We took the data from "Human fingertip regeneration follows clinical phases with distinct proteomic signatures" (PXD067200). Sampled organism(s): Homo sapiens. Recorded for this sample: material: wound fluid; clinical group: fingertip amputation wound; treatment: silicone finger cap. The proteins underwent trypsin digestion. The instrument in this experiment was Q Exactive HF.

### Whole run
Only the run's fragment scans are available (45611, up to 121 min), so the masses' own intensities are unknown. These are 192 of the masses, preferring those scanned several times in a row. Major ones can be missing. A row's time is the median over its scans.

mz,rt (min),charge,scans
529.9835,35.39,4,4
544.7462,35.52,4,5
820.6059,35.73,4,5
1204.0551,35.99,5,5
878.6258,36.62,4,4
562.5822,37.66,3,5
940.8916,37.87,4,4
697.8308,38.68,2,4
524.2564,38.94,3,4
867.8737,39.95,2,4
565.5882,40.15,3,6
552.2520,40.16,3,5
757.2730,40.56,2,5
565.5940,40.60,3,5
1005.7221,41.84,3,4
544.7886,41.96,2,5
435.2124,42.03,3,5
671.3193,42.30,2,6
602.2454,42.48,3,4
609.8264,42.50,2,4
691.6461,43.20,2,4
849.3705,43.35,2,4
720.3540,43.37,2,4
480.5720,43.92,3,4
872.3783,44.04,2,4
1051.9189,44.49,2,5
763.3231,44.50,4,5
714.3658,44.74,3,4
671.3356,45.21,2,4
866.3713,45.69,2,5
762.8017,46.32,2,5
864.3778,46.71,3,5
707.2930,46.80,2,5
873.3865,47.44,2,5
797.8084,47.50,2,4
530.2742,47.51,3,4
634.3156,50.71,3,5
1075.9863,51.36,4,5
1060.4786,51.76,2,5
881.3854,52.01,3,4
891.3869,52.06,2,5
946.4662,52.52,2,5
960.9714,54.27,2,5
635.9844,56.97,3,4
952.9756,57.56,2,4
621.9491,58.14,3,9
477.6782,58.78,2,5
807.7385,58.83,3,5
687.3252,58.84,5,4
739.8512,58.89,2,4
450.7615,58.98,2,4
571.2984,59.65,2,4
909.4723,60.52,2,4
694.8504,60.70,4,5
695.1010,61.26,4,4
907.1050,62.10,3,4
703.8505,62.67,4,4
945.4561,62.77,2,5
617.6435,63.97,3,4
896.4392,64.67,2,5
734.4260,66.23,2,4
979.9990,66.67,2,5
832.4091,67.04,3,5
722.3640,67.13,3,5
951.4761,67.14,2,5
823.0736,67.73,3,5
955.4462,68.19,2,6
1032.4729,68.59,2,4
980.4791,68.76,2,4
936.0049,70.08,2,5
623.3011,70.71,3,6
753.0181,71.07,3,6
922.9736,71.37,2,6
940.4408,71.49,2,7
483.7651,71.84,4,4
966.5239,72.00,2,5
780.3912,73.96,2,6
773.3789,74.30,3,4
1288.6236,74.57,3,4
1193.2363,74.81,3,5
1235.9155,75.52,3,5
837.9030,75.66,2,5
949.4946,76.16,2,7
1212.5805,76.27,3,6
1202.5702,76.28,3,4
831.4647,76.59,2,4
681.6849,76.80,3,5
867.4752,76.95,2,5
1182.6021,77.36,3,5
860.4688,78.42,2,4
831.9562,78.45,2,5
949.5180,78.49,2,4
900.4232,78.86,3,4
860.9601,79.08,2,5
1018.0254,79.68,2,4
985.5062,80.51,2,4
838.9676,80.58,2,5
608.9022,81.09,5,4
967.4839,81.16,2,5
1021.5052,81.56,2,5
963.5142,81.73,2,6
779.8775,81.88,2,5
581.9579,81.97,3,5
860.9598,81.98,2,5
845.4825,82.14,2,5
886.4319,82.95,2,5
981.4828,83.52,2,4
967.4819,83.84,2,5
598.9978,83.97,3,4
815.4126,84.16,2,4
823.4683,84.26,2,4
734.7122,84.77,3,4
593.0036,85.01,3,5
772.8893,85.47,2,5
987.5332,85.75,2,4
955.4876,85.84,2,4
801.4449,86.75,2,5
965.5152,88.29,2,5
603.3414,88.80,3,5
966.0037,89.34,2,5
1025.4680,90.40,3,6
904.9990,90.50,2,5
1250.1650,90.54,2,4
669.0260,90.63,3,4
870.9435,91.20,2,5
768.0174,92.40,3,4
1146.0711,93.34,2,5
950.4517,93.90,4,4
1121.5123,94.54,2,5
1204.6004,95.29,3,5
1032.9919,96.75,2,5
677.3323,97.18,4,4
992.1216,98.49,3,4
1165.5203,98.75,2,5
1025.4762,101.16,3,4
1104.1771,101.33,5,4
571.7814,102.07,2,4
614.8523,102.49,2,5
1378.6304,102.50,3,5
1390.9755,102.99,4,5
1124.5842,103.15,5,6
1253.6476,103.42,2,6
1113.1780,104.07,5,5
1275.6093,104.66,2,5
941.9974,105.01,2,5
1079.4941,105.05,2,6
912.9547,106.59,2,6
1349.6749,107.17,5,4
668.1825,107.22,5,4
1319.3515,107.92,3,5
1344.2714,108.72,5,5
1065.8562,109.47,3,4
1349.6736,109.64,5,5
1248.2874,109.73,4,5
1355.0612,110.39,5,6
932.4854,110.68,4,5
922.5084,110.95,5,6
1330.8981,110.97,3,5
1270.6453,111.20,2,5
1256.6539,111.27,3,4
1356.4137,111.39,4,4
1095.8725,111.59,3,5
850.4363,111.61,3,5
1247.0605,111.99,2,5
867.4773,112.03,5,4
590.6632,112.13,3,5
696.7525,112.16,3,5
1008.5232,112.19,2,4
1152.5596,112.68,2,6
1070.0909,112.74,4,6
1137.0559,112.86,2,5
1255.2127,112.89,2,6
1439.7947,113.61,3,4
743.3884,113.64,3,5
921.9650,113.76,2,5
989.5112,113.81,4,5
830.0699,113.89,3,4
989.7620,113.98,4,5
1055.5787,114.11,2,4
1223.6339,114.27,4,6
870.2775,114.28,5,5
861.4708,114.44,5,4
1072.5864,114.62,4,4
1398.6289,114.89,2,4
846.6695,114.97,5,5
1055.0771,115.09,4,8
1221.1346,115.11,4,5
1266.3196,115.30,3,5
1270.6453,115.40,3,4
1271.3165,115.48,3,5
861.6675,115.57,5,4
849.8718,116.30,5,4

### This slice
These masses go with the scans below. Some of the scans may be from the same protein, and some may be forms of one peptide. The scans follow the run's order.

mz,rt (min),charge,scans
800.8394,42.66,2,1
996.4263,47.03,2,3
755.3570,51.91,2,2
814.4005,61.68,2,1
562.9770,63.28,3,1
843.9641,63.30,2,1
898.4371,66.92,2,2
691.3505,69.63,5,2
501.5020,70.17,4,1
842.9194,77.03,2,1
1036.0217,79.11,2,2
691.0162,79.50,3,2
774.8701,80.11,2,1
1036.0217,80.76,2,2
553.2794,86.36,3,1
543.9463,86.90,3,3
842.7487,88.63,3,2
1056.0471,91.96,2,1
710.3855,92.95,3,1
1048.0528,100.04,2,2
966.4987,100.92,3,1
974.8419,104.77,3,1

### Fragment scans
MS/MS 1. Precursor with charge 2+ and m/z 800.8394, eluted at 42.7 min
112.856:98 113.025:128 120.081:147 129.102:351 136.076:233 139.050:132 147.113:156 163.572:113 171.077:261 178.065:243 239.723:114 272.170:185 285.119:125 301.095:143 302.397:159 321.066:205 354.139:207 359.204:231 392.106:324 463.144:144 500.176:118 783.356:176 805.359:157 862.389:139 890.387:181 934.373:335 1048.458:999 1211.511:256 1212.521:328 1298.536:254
Matched peaks:
mz,ion
1048.46,y10
1212.52,y11+i
1211.51,y11
1298.54,y12
136.08,imm Y
359.20,y3
272.17,y2
805.36,y7
862.39,y8
285.12,b4-H2O
ID: GGSTSYGT[Formyl]GSETESPR (confidence 30%)
From: Fibrinogen alpha chain (FGA, P02671), if the peptide is right

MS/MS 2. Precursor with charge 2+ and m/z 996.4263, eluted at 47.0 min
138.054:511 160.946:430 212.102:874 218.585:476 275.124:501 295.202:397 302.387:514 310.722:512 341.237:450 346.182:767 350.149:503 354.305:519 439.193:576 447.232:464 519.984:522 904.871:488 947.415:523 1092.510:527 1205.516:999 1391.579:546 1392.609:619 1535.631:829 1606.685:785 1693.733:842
Matched peaks:
mz,ion
1205.52,y13
212.10,b2
1693.73,y18
1535.63,y16
1606.69,y17
346.18,y3
439.19,b5-H2O
1391.58,y14
947.42,y10
447.23,y4
ID: NPSSAGSWNSGS[Formyl]SGPGSTGNR (confidence 10%); NPSSAGSWNSGSS[Formyl]GPGSTGNR (confidence 10%); NPSSAGSWNSGSSGPGS[Formyl]TGNR (confidence 10%)
These differ only in where the modification sits.
From: Fibrinogen alpha chain (FGA, P02671), if the peptide is right

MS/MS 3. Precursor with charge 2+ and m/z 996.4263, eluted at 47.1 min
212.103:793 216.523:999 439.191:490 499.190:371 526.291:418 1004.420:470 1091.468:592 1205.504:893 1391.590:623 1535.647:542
Matched peaks:
mz,ion
1205.50,y13
212.10,b2
1391.59,y14
1091.47,y12
1535.65,y16
439.19,b5-H2O
1004.42,y11
ID: NPSSAGSWNSGS[Formyl]SGPGSTGNR (confidence 10%); NPSSAGSWNSGSS[Formyl]GPGSTGNR (confidence 10%); NPSSAGSWNSGSSGPGS[Formyl]TGNR (confidence 10%); NPSSAGSWNSGSSGPGST[Formyl]GNR (confidence 5%)
These differ only in where the modification sits.
From: Fibrinogen alpha chain (FGA, P02671), if the peptide is right

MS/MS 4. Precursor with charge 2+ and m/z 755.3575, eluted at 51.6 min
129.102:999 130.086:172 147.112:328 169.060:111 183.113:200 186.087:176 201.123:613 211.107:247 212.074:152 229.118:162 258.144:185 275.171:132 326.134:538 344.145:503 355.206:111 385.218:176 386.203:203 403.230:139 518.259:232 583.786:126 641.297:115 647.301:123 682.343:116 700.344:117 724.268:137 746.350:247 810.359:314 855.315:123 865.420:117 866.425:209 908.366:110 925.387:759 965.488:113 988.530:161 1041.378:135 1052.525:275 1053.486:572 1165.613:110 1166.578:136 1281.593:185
Matched peaks:
mz,ion
129.10,y1-H2O
925.39,y7
201.12,a2
1053.49,y8
326.13,b3-H2O
344.15,b3
147.11,y1
810.36,y6
746.35,precursor-H2O²⁺
211.11,b2-H2O
518.26,y4
386.20,y3-NH3
258.14,y2-NH3
1281.59,y10
385.22,y3-H2O
130.09,y1-NH3
229.12,b2
403.23,y3
1166.58,y9
275.17,y2
583.79,y9²⁺
647.30,y5
700.34,b6
682.34,b6-H2O
641.30,y10²⁺
908.37,y7-NH3
ID: EVDLKDYEDQQK (confidence 99%)
From: Fibrinogen alpha chain (FGA, P02671)

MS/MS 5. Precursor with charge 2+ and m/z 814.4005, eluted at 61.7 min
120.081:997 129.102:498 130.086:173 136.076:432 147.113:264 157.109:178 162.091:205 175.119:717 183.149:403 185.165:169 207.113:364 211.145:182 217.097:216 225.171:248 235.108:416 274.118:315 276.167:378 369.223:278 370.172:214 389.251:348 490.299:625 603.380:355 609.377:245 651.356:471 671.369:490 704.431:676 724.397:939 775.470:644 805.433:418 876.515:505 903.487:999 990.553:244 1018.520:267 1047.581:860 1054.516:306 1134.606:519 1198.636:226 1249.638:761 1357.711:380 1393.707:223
Matched peaks:
mz,ion
120.08,imm F
1249.64,y10
704.43,y6
775.47,y7
129.10,y1-H2O
136.08,imm Y
235.11,b2
207.11,a2
274.12,b3-H2O
147.11,y1
217.10,b2-H2O
130.09,y1-NH3
ID: AYGSHC[Propionamide]YALFLSPK (confidence 40%)
From: Regenerating islet-derived protein 3-alpha (REG3A, Q06141), if the peptide is right

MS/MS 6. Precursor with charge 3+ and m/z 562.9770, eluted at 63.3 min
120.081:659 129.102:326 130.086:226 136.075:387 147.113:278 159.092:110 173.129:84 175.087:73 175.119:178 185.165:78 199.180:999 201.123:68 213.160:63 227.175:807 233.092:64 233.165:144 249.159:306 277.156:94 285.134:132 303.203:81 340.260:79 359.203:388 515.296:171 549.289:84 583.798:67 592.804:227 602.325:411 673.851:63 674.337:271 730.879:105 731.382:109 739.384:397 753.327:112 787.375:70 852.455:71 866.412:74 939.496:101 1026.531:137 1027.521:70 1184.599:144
Matched peaks:
mz,ion
199.18,a2
227.18,b2
602.33,y6
359.20,y3
136.08,imm Y
249.16,internal IY-CO
674.34,y13²⁺
592.80,y12²⁺
175.12,y1
515.30,y5
1184.60,y12
1026.53,y10
731.38,y14²⁺+i
730.88,y14²⁺
939.50,y9-H2O
277.16,internal IY
549.29,y11²⁺
340.26,b3
583.80,y12-H2O²⁺
ID: LLIYSAS[Dehydrated]NLQSGVPSR (confidence 65%); LLIYS[Dehydrated]ASNLQSGVPSR (confidence 5%)
These differ only in where the modification sits.
From: Probable non-functional immunoglobulinn kappa variable 1-37 (IGKV1-37, A0A075B6S9), if the peptide is right

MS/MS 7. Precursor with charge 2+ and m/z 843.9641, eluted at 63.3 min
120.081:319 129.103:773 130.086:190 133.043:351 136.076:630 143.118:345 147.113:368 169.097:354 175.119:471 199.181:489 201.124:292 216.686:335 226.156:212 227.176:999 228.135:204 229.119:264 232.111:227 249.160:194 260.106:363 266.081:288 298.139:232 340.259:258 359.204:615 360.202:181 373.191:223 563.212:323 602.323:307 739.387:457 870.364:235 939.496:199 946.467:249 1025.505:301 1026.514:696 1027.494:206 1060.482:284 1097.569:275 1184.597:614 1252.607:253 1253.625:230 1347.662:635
Matched peaks:
mz,ion
227.18,b2
1347.66,y13
136.08,imm Y
359.20,y3
1184.60,y12
199.18,a2
175.12,y1
602.32,y6
1097.57,y11
340.26,b3
228.14,internal NL
939.50,y9-H2O
ID: LLIYSAS[Dehydrated]NLQSGVPSR (confidence 25%); LLIYSASNLQS[Dehydrated]GVPSR (confidence 15%)
These differ only in where the modification sits.
From: Probable non-functional immunoglobulinn kappa variable 1-37 (IGKV1-37, A0A075B6S9), if the peptide is right

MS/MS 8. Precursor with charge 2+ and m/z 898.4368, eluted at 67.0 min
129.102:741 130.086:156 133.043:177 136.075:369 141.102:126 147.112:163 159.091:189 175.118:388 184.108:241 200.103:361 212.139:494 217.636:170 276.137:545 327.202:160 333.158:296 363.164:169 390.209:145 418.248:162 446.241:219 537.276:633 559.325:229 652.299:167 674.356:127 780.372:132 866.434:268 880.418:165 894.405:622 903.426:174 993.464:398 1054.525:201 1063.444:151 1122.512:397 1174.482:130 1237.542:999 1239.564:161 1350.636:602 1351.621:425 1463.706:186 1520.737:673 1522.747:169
Matched peaks:
mz,ion
1237.54,y10
1520.74,y13
537.28,y4
894.41,y7
1350.64,y11
276.14,b2
212.14,b2-CH4SO
993.46,y8
1122.51,y9
175.12,y1
333.16,b3
866.43,precursor-CH4SO²⁺
559.33,b5
446.24,b4
1463.71,y12
363.16,internal FTN
652.30,y5
418.25,a4
390.21,y3
674.36,b6
ID: M[Oxidation]KGLIDEVNQDFTNR (confidence 99%)
From: Fibrinogen alpha chain (FGA, P02671)

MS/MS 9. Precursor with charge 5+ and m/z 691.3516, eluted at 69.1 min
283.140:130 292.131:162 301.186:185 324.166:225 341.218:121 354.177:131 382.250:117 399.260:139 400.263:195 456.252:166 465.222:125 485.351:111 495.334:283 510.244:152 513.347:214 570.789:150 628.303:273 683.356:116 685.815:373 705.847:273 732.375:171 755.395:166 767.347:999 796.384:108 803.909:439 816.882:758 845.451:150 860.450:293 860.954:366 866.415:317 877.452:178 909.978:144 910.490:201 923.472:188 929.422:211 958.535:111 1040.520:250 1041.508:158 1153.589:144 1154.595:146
Matched peaks:
mz,ion
324.17,b3
929.42,b7
923.47,b16-NH3²⁺
456.25,y8²⁺
755.40,y7
510.24,b4
1154.60,b9
465.22,b7²⁺
ID: AVH[Oxidation]WYQQKPGQDPVLVIYSDSNRPSGIPER (confidence 30%)
From: Immunoglobulin lambda variable 3-12 (IGLV3-12, A0A075B6K2), if the peptide is right

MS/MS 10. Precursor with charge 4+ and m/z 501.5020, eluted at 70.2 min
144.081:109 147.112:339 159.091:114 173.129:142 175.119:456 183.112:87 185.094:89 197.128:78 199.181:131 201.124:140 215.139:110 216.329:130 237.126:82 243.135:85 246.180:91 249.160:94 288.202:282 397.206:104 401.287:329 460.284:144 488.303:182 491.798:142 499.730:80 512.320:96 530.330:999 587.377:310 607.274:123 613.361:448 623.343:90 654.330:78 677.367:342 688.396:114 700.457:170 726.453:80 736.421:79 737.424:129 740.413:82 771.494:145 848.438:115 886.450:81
Matched peaks:
mz,ion
530.33,y4
175.12,y1
677.37,y5
401.29,y3
288.20,y2
607.27,b11²⁺
512.32,y4-H2O
499.73,b9²⁺
726.45,y6-CH4SO
ID: N[Deamidated]NKDSHSLTTNIM[Oxidation]EILR (confidence 55%); NN[Deamidated]KDSHSLTTNIM[Oxidation]EILR (confidence 25%)
These differ only in where the modification sits.
From: Fibrinogen alpha chain (FGA, P02671)

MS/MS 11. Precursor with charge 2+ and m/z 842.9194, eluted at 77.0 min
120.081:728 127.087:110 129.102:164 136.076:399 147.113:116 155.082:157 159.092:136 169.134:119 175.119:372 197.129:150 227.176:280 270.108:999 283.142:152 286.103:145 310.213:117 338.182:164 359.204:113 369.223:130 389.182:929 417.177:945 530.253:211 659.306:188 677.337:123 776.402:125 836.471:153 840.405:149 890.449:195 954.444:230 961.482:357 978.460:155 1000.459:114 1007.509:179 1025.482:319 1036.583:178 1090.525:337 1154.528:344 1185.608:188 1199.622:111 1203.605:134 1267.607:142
Matched peaks:
mz,ion
120.08,imm F
136.08,imm Y
175.12,y1
1007.51,y9
ID: RYDSRTTIFSPEGR (confidence 25%); LSHLPSLYDYSAYR (confidence 20%)
More than one sequence is compatible with the scan.

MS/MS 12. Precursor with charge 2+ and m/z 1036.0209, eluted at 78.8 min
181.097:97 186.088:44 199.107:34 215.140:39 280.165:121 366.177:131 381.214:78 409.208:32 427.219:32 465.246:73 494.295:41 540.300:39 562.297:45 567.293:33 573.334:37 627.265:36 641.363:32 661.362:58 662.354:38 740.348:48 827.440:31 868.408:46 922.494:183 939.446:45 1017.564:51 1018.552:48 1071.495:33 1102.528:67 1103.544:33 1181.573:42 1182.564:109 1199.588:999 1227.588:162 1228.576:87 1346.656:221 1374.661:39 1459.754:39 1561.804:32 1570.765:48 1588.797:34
Matched peaks:
mz,ion
1199.59,y11
1346.66,y12
366.18,b4-H2O
1182.56,y11-NH3
181.10,internal PT-H2O
465.25,b5-H2O
1102.53,y10
1570.77,y14-H2O
186.09,b2
1181.57,y11-H2O
540.30,internal PTVT[Formyl]L
1459.75,y13
573.33,y5
627.27,internal PPSSEE
1588.80,y14
199.11,internal PT
427.22,internal PTVT[Formyl]
ID: ANPTVT[Formyl]LFPPSSEELQANK (confidence 40%)
From: Immunoglobulin lambda-1 light chain (P0DOX8) (or a close relative), if the peptide is right

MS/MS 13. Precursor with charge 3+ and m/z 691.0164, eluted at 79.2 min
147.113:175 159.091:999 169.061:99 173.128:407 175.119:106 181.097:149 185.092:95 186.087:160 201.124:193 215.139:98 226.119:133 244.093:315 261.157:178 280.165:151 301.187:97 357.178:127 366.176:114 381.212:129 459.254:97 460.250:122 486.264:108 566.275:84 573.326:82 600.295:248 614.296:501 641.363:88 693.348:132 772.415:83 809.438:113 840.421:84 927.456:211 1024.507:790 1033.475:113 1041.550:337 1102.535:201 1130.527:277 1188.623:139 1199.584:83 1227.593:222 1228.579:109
Matched peaks:
mz,ion
614.30,y11²⁺
1130.53,y10
1227.59,y11
261.16,y2
147.11,y1
186.09,b2
460.25,y4
366.18,b4-H2O
1033.48,y9
169.06,b2-NH3
573.33,y5
ID: ANPTVTLFPPSS[Formyl]EELQANK (confidence 20%); ANPTVTLFPPS[Formyl]SEELQANK (confidence 20%)
These differ only in where the modification sits.
From: Immunoglobulin lambda-1 light chain (P0DOX8) (or a close relative), if the peptide is right

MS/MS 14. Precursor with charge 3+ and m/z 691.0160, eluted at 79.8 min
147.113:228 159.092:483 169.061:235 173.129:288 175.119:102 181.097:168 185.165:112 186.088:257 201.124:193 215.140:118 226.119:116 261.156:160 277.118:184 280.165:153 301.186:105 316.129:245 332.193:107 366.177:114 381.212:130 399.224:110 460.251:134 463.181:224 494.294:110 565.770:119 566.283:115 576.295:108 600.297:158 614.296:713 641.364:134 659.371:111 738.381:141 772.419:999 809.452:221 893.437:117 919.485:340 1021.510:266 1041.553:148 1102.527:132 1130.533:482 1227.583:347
Matched peaks:
mz,ion
614.30,y11²⁺
1130.53,y10
1227.58,y11
186.09,b2
169.06,b2-NH3
147.11,y1
261.16,y2
460.25,y4
565.77,y10²⁺
366.18,b4-H2O
659.37,internal PTVTLF
399.22,internal PTVT
332.19,y3
ID: ANPTVTLFPPSS[Formyl]EELQANK (confidence 20%); ANPTVTLFPPS[Formyl]SEELQANK (confidence 20%)
These differ only in where the modification sits.
From: Immunoglobulin lambda-1 light chain (P0DOX8) (or a close relative), if the peptide is right

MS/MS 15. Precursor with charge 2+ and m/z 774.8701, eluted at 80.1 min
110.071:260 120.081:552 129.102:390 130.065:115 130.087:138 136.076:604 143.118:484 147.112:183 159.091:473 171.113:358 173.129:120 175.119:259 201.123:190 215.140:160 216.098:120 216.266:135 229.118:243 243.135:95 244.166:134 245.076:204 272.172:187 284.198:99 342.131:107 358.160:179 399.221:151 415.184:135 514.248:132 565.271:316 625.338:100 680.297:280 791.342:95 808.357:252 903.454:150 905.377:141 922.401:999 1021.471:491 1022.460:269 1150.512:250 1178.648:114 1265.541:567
Matched peaks:
mz,ion
922.40,y7
1265.54,y10
120.08,imm F
1021.47,y8
143.12,a2
171.11,b2
565.27,y4
680.30,y5
175.12,y1
808.36,y6
1150.51,y9
229.12,internal ID
245.08,internal DE
201.12,internal ID-CO
358.16,internal IDE
399.22,b4
905.38,y7-NH3
284.20,b3
ID: GLIDEVNQDFT[Formyl]NR (confidence 85%)
From: Fibrinogen alpha chain (FGA, P02671)

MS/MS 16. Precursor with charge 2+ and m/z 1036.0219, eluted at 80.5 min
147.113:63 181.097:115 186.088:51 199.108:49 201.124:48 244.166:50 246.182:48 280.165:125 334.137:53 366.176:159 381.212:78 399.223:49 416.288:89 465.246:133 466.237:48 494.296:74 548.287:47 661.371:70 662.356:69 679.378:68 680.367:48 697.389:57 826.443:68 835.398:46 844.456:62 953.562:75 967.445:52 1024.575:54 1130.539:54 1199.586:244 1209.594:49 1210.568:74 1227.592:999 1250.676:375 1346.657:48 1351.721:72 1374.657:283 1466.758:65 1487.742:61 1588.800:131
Matched peaks:
mz,ion
1227.59,y11
1374.66,y12
366.18,b4-H2O
465.25,b5-H2O
1588.80,y14
181.10,internal PT-H2O
1210.57,y11-NH3
826.44,b8-H2O
679.38,b7-H2O
147.11,y1
844.46,b8
1487.74,y13
697.39,b7
1130.54,y10
186.09,b2
199.11,internal PT
399.22,internal PTVT
201.12,internal TV
680.37,b7-NH3
ID: ANPTVTLFPPSS[Formyl]EELQANK (confidence 20%); ANPTVTLFPPS[Formyl]SEELQANK (confidence 20%)
These differ only in where the modification sits.
From: Immunoglobulin lambda-1 light chain (P0DOX8) (or a close relative), if the peptide is right

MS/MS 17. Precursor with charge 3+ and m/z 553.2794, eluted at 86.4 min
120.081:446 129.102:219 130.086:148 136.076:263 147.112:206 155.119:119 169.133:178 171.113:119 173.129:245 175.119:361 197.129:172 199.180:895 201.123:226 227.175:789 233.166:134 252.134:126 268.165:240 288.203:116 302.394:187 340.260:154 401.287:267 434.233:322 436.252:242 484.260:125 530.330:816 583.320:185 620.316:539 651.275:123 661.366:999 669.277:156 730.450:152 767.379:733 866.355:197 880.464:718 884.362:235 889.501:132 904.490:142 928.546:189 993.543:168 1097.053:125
Matched peaks:
mz,ion
661.37,y5
530.33,y4
175.12,y1
401.29,y3
866.36,b8-H2O
669.28,b6
651.28,b6-H2O
288.20,y2
ID: DS[Formyl]HSLTTNIMEILR (confidence 30%); DSHS[Formyl]LTTNIMEILR (confidence 30%); DSHSLT[Formyl]TNIMEILR (confidence 20%)
These differ only in where the modification sits.
From: Fibrinogen alpha chain (FGA, P02671), if the peptide is right

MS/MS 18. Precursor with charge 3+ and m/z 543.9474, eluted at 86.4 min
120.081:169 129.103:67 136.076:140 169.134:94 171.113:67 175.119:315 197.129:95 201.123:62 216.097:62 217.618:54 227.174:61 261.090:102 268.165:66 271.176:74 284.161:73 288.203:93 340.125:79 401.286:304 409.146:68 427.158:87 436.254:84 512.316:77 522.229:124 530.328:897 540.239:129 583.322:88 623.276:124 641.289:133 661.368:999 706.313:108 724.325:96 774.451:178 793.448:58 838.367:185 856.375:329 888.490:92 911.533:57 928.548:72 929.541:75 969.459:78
Matched peaks:
mz,ion
661.37,y5
530.33,y4
856.38,b8
175.12,y1
401.29,y3
838.37,b8-H2O
774.45,y6
641.29,b6
540.24,b5
522.23,b5-H2O
623.28,b6-H2O
261.09,internal ME
724.33,b7-H2O
288.20,y2
888.49,y7
427.16,b4
340.13,b3
969.46,b9
512.32,y4-H2O
271.18,y2-NH3
409.15,b4-H2O
216.10,internal TN
201.12,internal SL
227.17,internal IL
ID: DSHSLTTNIMEILR (confidence 99%)
From: Fibrinogen alpha chain (FGA, P02671)

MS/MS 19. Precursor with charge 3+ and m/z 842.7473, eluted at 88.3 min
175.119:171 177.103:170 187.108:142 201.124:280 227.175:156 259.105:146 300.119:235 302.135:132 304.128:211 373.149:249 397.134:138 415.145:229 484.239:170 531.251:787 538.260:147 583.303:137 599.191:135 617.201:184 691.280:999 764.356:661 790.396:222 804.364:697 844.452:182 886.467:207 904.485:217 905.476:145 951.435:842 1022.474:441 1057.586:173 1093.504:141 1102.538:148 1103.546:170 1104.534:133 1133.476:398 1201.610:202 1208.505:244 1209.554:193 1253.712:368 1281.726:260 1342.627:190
Matched peaks:
mz,ion
691.28,y6
951.44,y8
531.25,y5
804.36,y7
1022.47,y9
201.12,a2
904.49,b9
886.47,b9-H2O
1201.61,b12-H2O
175.12,y1
484.24,b5
227.18,internal II
187.11,internal SV
1093.50,y10
302.14,internal DSV
ID: EVGTPHGIILDSVDAAFIC[Carbamidomethyl]PGSS[Formyl]R (confidence 20%); EVGTPHGIILDSVDAAFIC[Carbamidomethyl]PGS[Formyl]SR (confidence 20%)
These differ only in where the modification sits.
From: Hemopexin (HPX, P02790), if the peptide is right

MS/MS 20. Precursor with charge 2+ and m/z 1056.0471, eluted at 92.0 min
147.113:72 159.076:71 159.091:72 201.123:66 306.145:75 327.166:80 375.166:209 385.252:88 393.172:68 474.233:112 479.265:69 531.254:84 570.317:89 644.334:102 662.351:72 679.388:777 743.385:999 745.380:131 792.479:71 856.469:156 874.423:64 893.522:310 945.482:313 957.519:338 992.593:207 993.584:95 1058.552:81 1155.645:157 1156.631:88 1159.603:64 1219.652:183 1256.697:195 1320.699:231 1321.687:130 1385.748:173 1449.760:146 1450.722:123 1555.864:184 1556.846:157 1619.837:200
Matched peaks:
mz,ion
743.39,y6
679.39,y6-CH4SO
957.52,y8
893.52,y8-CH4SO
1320.70,y11
375.17,b4-H2O
992.59,y9-CH4SO
1619.84,y14
1256.70,y11-CH4SO
1219.65,y10
1385.75,y12-CH4SO
1155.65,y10-CH4SO
856.47,y7
474.23,b5-H2O
644.33,b7-H2O
385.25,y3
531.25,b6-H2O
306.15,b3
662.35,b7
159.08,b2
393.17,b4
201.12,internal VT
874.42,b9-H2O
ID: SAFSVGLETYVTIPNM[Oxidation]PIR (confidence 99%)
From: Adiponectin (ADIPOQ, Q15848)

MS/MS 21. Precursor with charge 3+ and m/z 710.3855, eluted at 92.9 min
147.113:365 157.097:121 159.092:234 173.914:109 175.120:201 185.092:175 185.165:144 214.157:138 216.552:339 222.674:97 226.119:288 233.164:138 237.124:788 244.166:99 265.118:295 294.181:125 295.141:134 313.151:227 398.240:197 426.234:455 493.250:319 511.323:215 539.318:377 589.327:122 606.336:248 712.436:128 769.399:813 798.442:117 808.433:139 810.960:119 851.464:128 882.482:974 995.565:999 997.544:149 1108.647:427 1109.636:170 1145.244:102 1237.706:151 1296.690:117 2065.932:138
Matched peaks:
mz,ion
882.48,y7
769.40,y6
147.11,y1
493.25,y4
606.34,y5
233.16,a2
ID: FIISRDNAKNSLYLQMSK picked at isotope +1 (confidence 65%)

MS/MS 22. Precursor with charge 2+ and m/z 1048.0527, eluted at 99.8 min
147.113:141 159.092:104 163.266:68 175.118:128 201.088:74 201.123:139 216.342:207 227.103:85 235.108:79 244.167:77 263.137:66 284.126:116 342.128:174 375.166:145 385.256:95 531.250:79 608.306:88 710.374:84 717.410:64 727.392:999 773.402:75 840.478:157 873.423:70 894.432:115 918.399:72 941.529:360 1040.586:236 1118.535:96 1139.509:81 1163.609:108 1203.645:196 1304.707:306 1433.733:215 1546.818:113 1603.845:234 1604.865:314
Relative to scan 20, the neutral mass is about 15.99 Da lighter. The peaks in common include scan 20's y3. Shifted by that mass: that scan's y6 to 727.39, y7 to 840.48, y8 to 941.53, y10 to 1203.65, y11 to 1304.71.
Matched peaks:
mz,ion
727.39,y6
941.53,y8
1304.71,y11
1040.59,y9
1603.85,y14
1433.73,y12
1203.65,y10
840.48,y7
375.17,b4-H2O
201.12,internal VT
175.12,y1
1546.82,y13
385.26,y3
710.37,y6-NH3
235.11,internal FS
531.25,b6-H2O
263.14,internal YV
ID: SAFSVGLETYVTIPNMPIR (confidence 99%)
From: Adiponectin (ADIPOQ, Q15848)

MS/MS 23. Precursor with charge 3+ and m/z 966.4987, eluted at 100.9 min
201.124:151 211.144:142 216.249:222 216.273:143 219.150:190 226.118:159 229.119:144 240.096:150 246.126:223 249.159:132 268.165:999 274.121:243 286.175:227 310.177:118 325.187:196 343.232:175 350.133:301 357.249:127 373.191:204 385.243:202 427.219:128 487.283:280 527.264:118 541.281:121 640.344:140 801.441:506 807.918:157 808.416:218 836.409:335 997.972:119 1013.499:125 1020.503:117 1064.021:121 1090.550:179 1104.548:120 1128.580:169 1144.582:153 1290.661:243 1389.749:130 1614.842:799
Matched peaks:
mz,ion
268.17,b3-H2O
1614.84,y16
801.44,y8
350.13,internal SDF
487.28,y5
1290.66,y12
274.12,internal C[Carbamidomethyl]L
286.18,b3
246.13,internal C[Carbamidomethyl]L-CO
808.42,y16²⁺+i
373.19,internal LVC[Carbamidomethyl]
385.24,b4
325.19,internal PGAV
1090.55,y10
343.23,y3
226.12,internal PGA
807.92,y16²⁺
201.12,internal IS
640.34,b6-H2O
357.25,a4
1064.02,y20²⁺
1104.55,b20-NH3²⁺
527.26,b5-H2O
1020.50,y19²⁺
ID: ATLVC[Carbamidomethyl]LISDFYPGAVTVAW[Dioxidation]KADGSPVK (confidence 40%)
From: Immunoglobulin lambda-1 light chain (P0DOX8) (or a close relative), if the peptide is right

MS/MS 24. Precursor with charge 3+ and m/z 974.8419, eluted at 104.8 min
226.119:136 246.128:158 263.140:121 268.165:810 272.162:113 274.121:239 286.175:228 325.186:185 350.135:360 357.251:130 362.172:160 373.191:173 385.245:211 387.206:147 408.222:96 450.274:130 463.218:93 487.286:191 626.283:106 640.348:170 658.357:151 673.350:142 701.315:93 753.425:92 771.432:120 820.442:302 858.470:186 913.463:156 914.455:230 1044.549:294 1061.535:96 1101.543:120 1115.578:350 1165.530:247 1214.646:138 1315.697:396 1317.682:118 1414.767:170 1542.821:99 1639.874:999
Matched peaks:
mz,ion
1639.87,y16
268.17,b3-H2O
1315.70,y12
350.14,internal SDF
1115.58,y10
820.44,y16²⁺
1044.55,y9
274.12,internal C[Carbamidomethyl]L
286.18,b3
385.25,b4
487.29,y5
858.47,b8
325.19,internal PGAV
373.19,internal LVC[Carbamidomethyl]
1414.77,y13
640.35,b6-H2O
246.13,internal C[Carbamidomethyl]L-CO
658.36,b6
387.21,internal C[Carbamidomethyl]LI
673.35,y7
1214.65,y11
226.12,internal PGA
357.25,a4
272.16,internal AVT
1542.82,y15
463.22,internal ISDF
753.43,b7-H2O
ID: ATLVC[Carbamidomethyl]LISDFYPGAVTVAWK[Carbamidomethyl]ADGSPVK (confidence 75%)
From: Immunoglobulin lambda-1 light chain (P0DOX8) (or a close relative), if the peptide is right

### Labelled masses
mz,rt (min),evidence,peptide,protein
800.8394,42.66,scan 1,GGSTSYGT[Formyl]GSETESPR (only a guess),"FGA, if the peptide is right"
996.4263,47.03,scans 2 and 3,NPSSAGSWNSGS[Formyl]SGPGSTGNR (only a guess),"FGA, if the peptide is right"
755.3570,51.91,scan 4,EVDLKDYEDQQK,FGA
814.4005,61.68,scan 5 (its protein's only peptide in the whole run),AYGSHC[Propionamide]YALFLSPK (only a guess),"REG3A, if the peptide is right (rests on one peptide)"
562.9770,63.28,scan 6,LLIYSAS[Dehydrated]NLQSGVPSR (uncertain),"IGKV1-37, if the peptide is right"
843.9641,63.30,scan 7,LLIYSAS[Dehydrated]NLQSGVPSR (only a guess),"IGKV1-37, if the peptide is right"
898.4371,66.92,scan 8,M[Oxidation]KGLIDEVNQDFTNR,FGA
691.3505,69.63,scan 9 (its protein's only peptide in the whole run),AVH[Oxidation]WYQQKPGQDPVLVIYSDSNRPSGIPER (only a guess),"IGLV3-12, if the peptide is right (rests on one peptide)"
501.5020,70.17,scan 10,N[Deamidated]NKDSHSLTTNIM[Oxidation]EILR (site uncertain),FGA
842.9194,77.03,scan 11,RYDSRTTIFSPEGR (only a guess),-
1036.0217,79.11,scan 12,ANPTVT[Formyl]LFPPSSEELQANK (only a guess),"Immunoglobulin lambda-1 light chain (P0DOX8) (or a close relative), if the peptide is right"
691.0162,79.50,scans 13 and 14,ANPTVTLFPPSS[Formyl]EELQANK (only a guess),"Immunoglobulin lambda-1 light chain (P0DOX8) (or a close relative), if the peptide is right"
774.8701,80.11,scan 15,GLIDEVNQDFT[Formyl]NR,FGA
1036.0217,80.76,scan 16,ANPTVTLFPPSS[Formyl]EELQANK (only a guess),"Immunoglobulin lambda-1 light chain (P0DOX8) (or a close relative), if the peptide is right"
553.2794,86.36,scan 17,DS[Formyl]HSLTTNIMEILR (only a guess),"FGA, if the peptide is right"
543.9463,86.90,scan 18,DSHSLTTNIMEILR,FGA
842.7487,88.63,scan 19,EVGTPHGIILDSVDAAFIC[Carbamidomethyl]PGSS[Formyl]R (only a guess),"HPX, if the peptide is right"
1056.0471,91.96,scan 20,SAFSVGLETYVTIPNM[Oxidation]PIR,ADIPOQ
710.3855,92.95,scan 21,FIISRDNAKNSLYLQMSK picked at isotope +1 (uncertain),-
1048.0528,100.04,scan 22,SAFSVGLETYVTIPNMPIR,ADIPOQ
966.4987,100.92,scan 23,ATLVC[Carbamidomethyl]LISDFYPGAVTVAW[Dioxidation]KADGSPVK (only a guess),"Immunoglobulin lambda-1 light chain (P0DOX8) (or a close relative), if the peptide is right"
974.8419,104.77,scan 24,ATLVC[Carbamidomethyl]LISDFYPGAVTVAWK[Carbamidomethyl]ADGSPVK (uncertain),"Immunoglobulin lambda-1 light chain (P0DOX8) (or a close relative), if the peptide is right"

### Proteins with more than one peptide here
- Scans 4, 8, 10, 15 and 18: 5 peptides of Fibrinogen alpha chain (FGA, P02671). These scans cover residues 70-84, 98-114 and 191-202 of its 866 residues. Scans 1, 2, 3 and 17 may belong here too.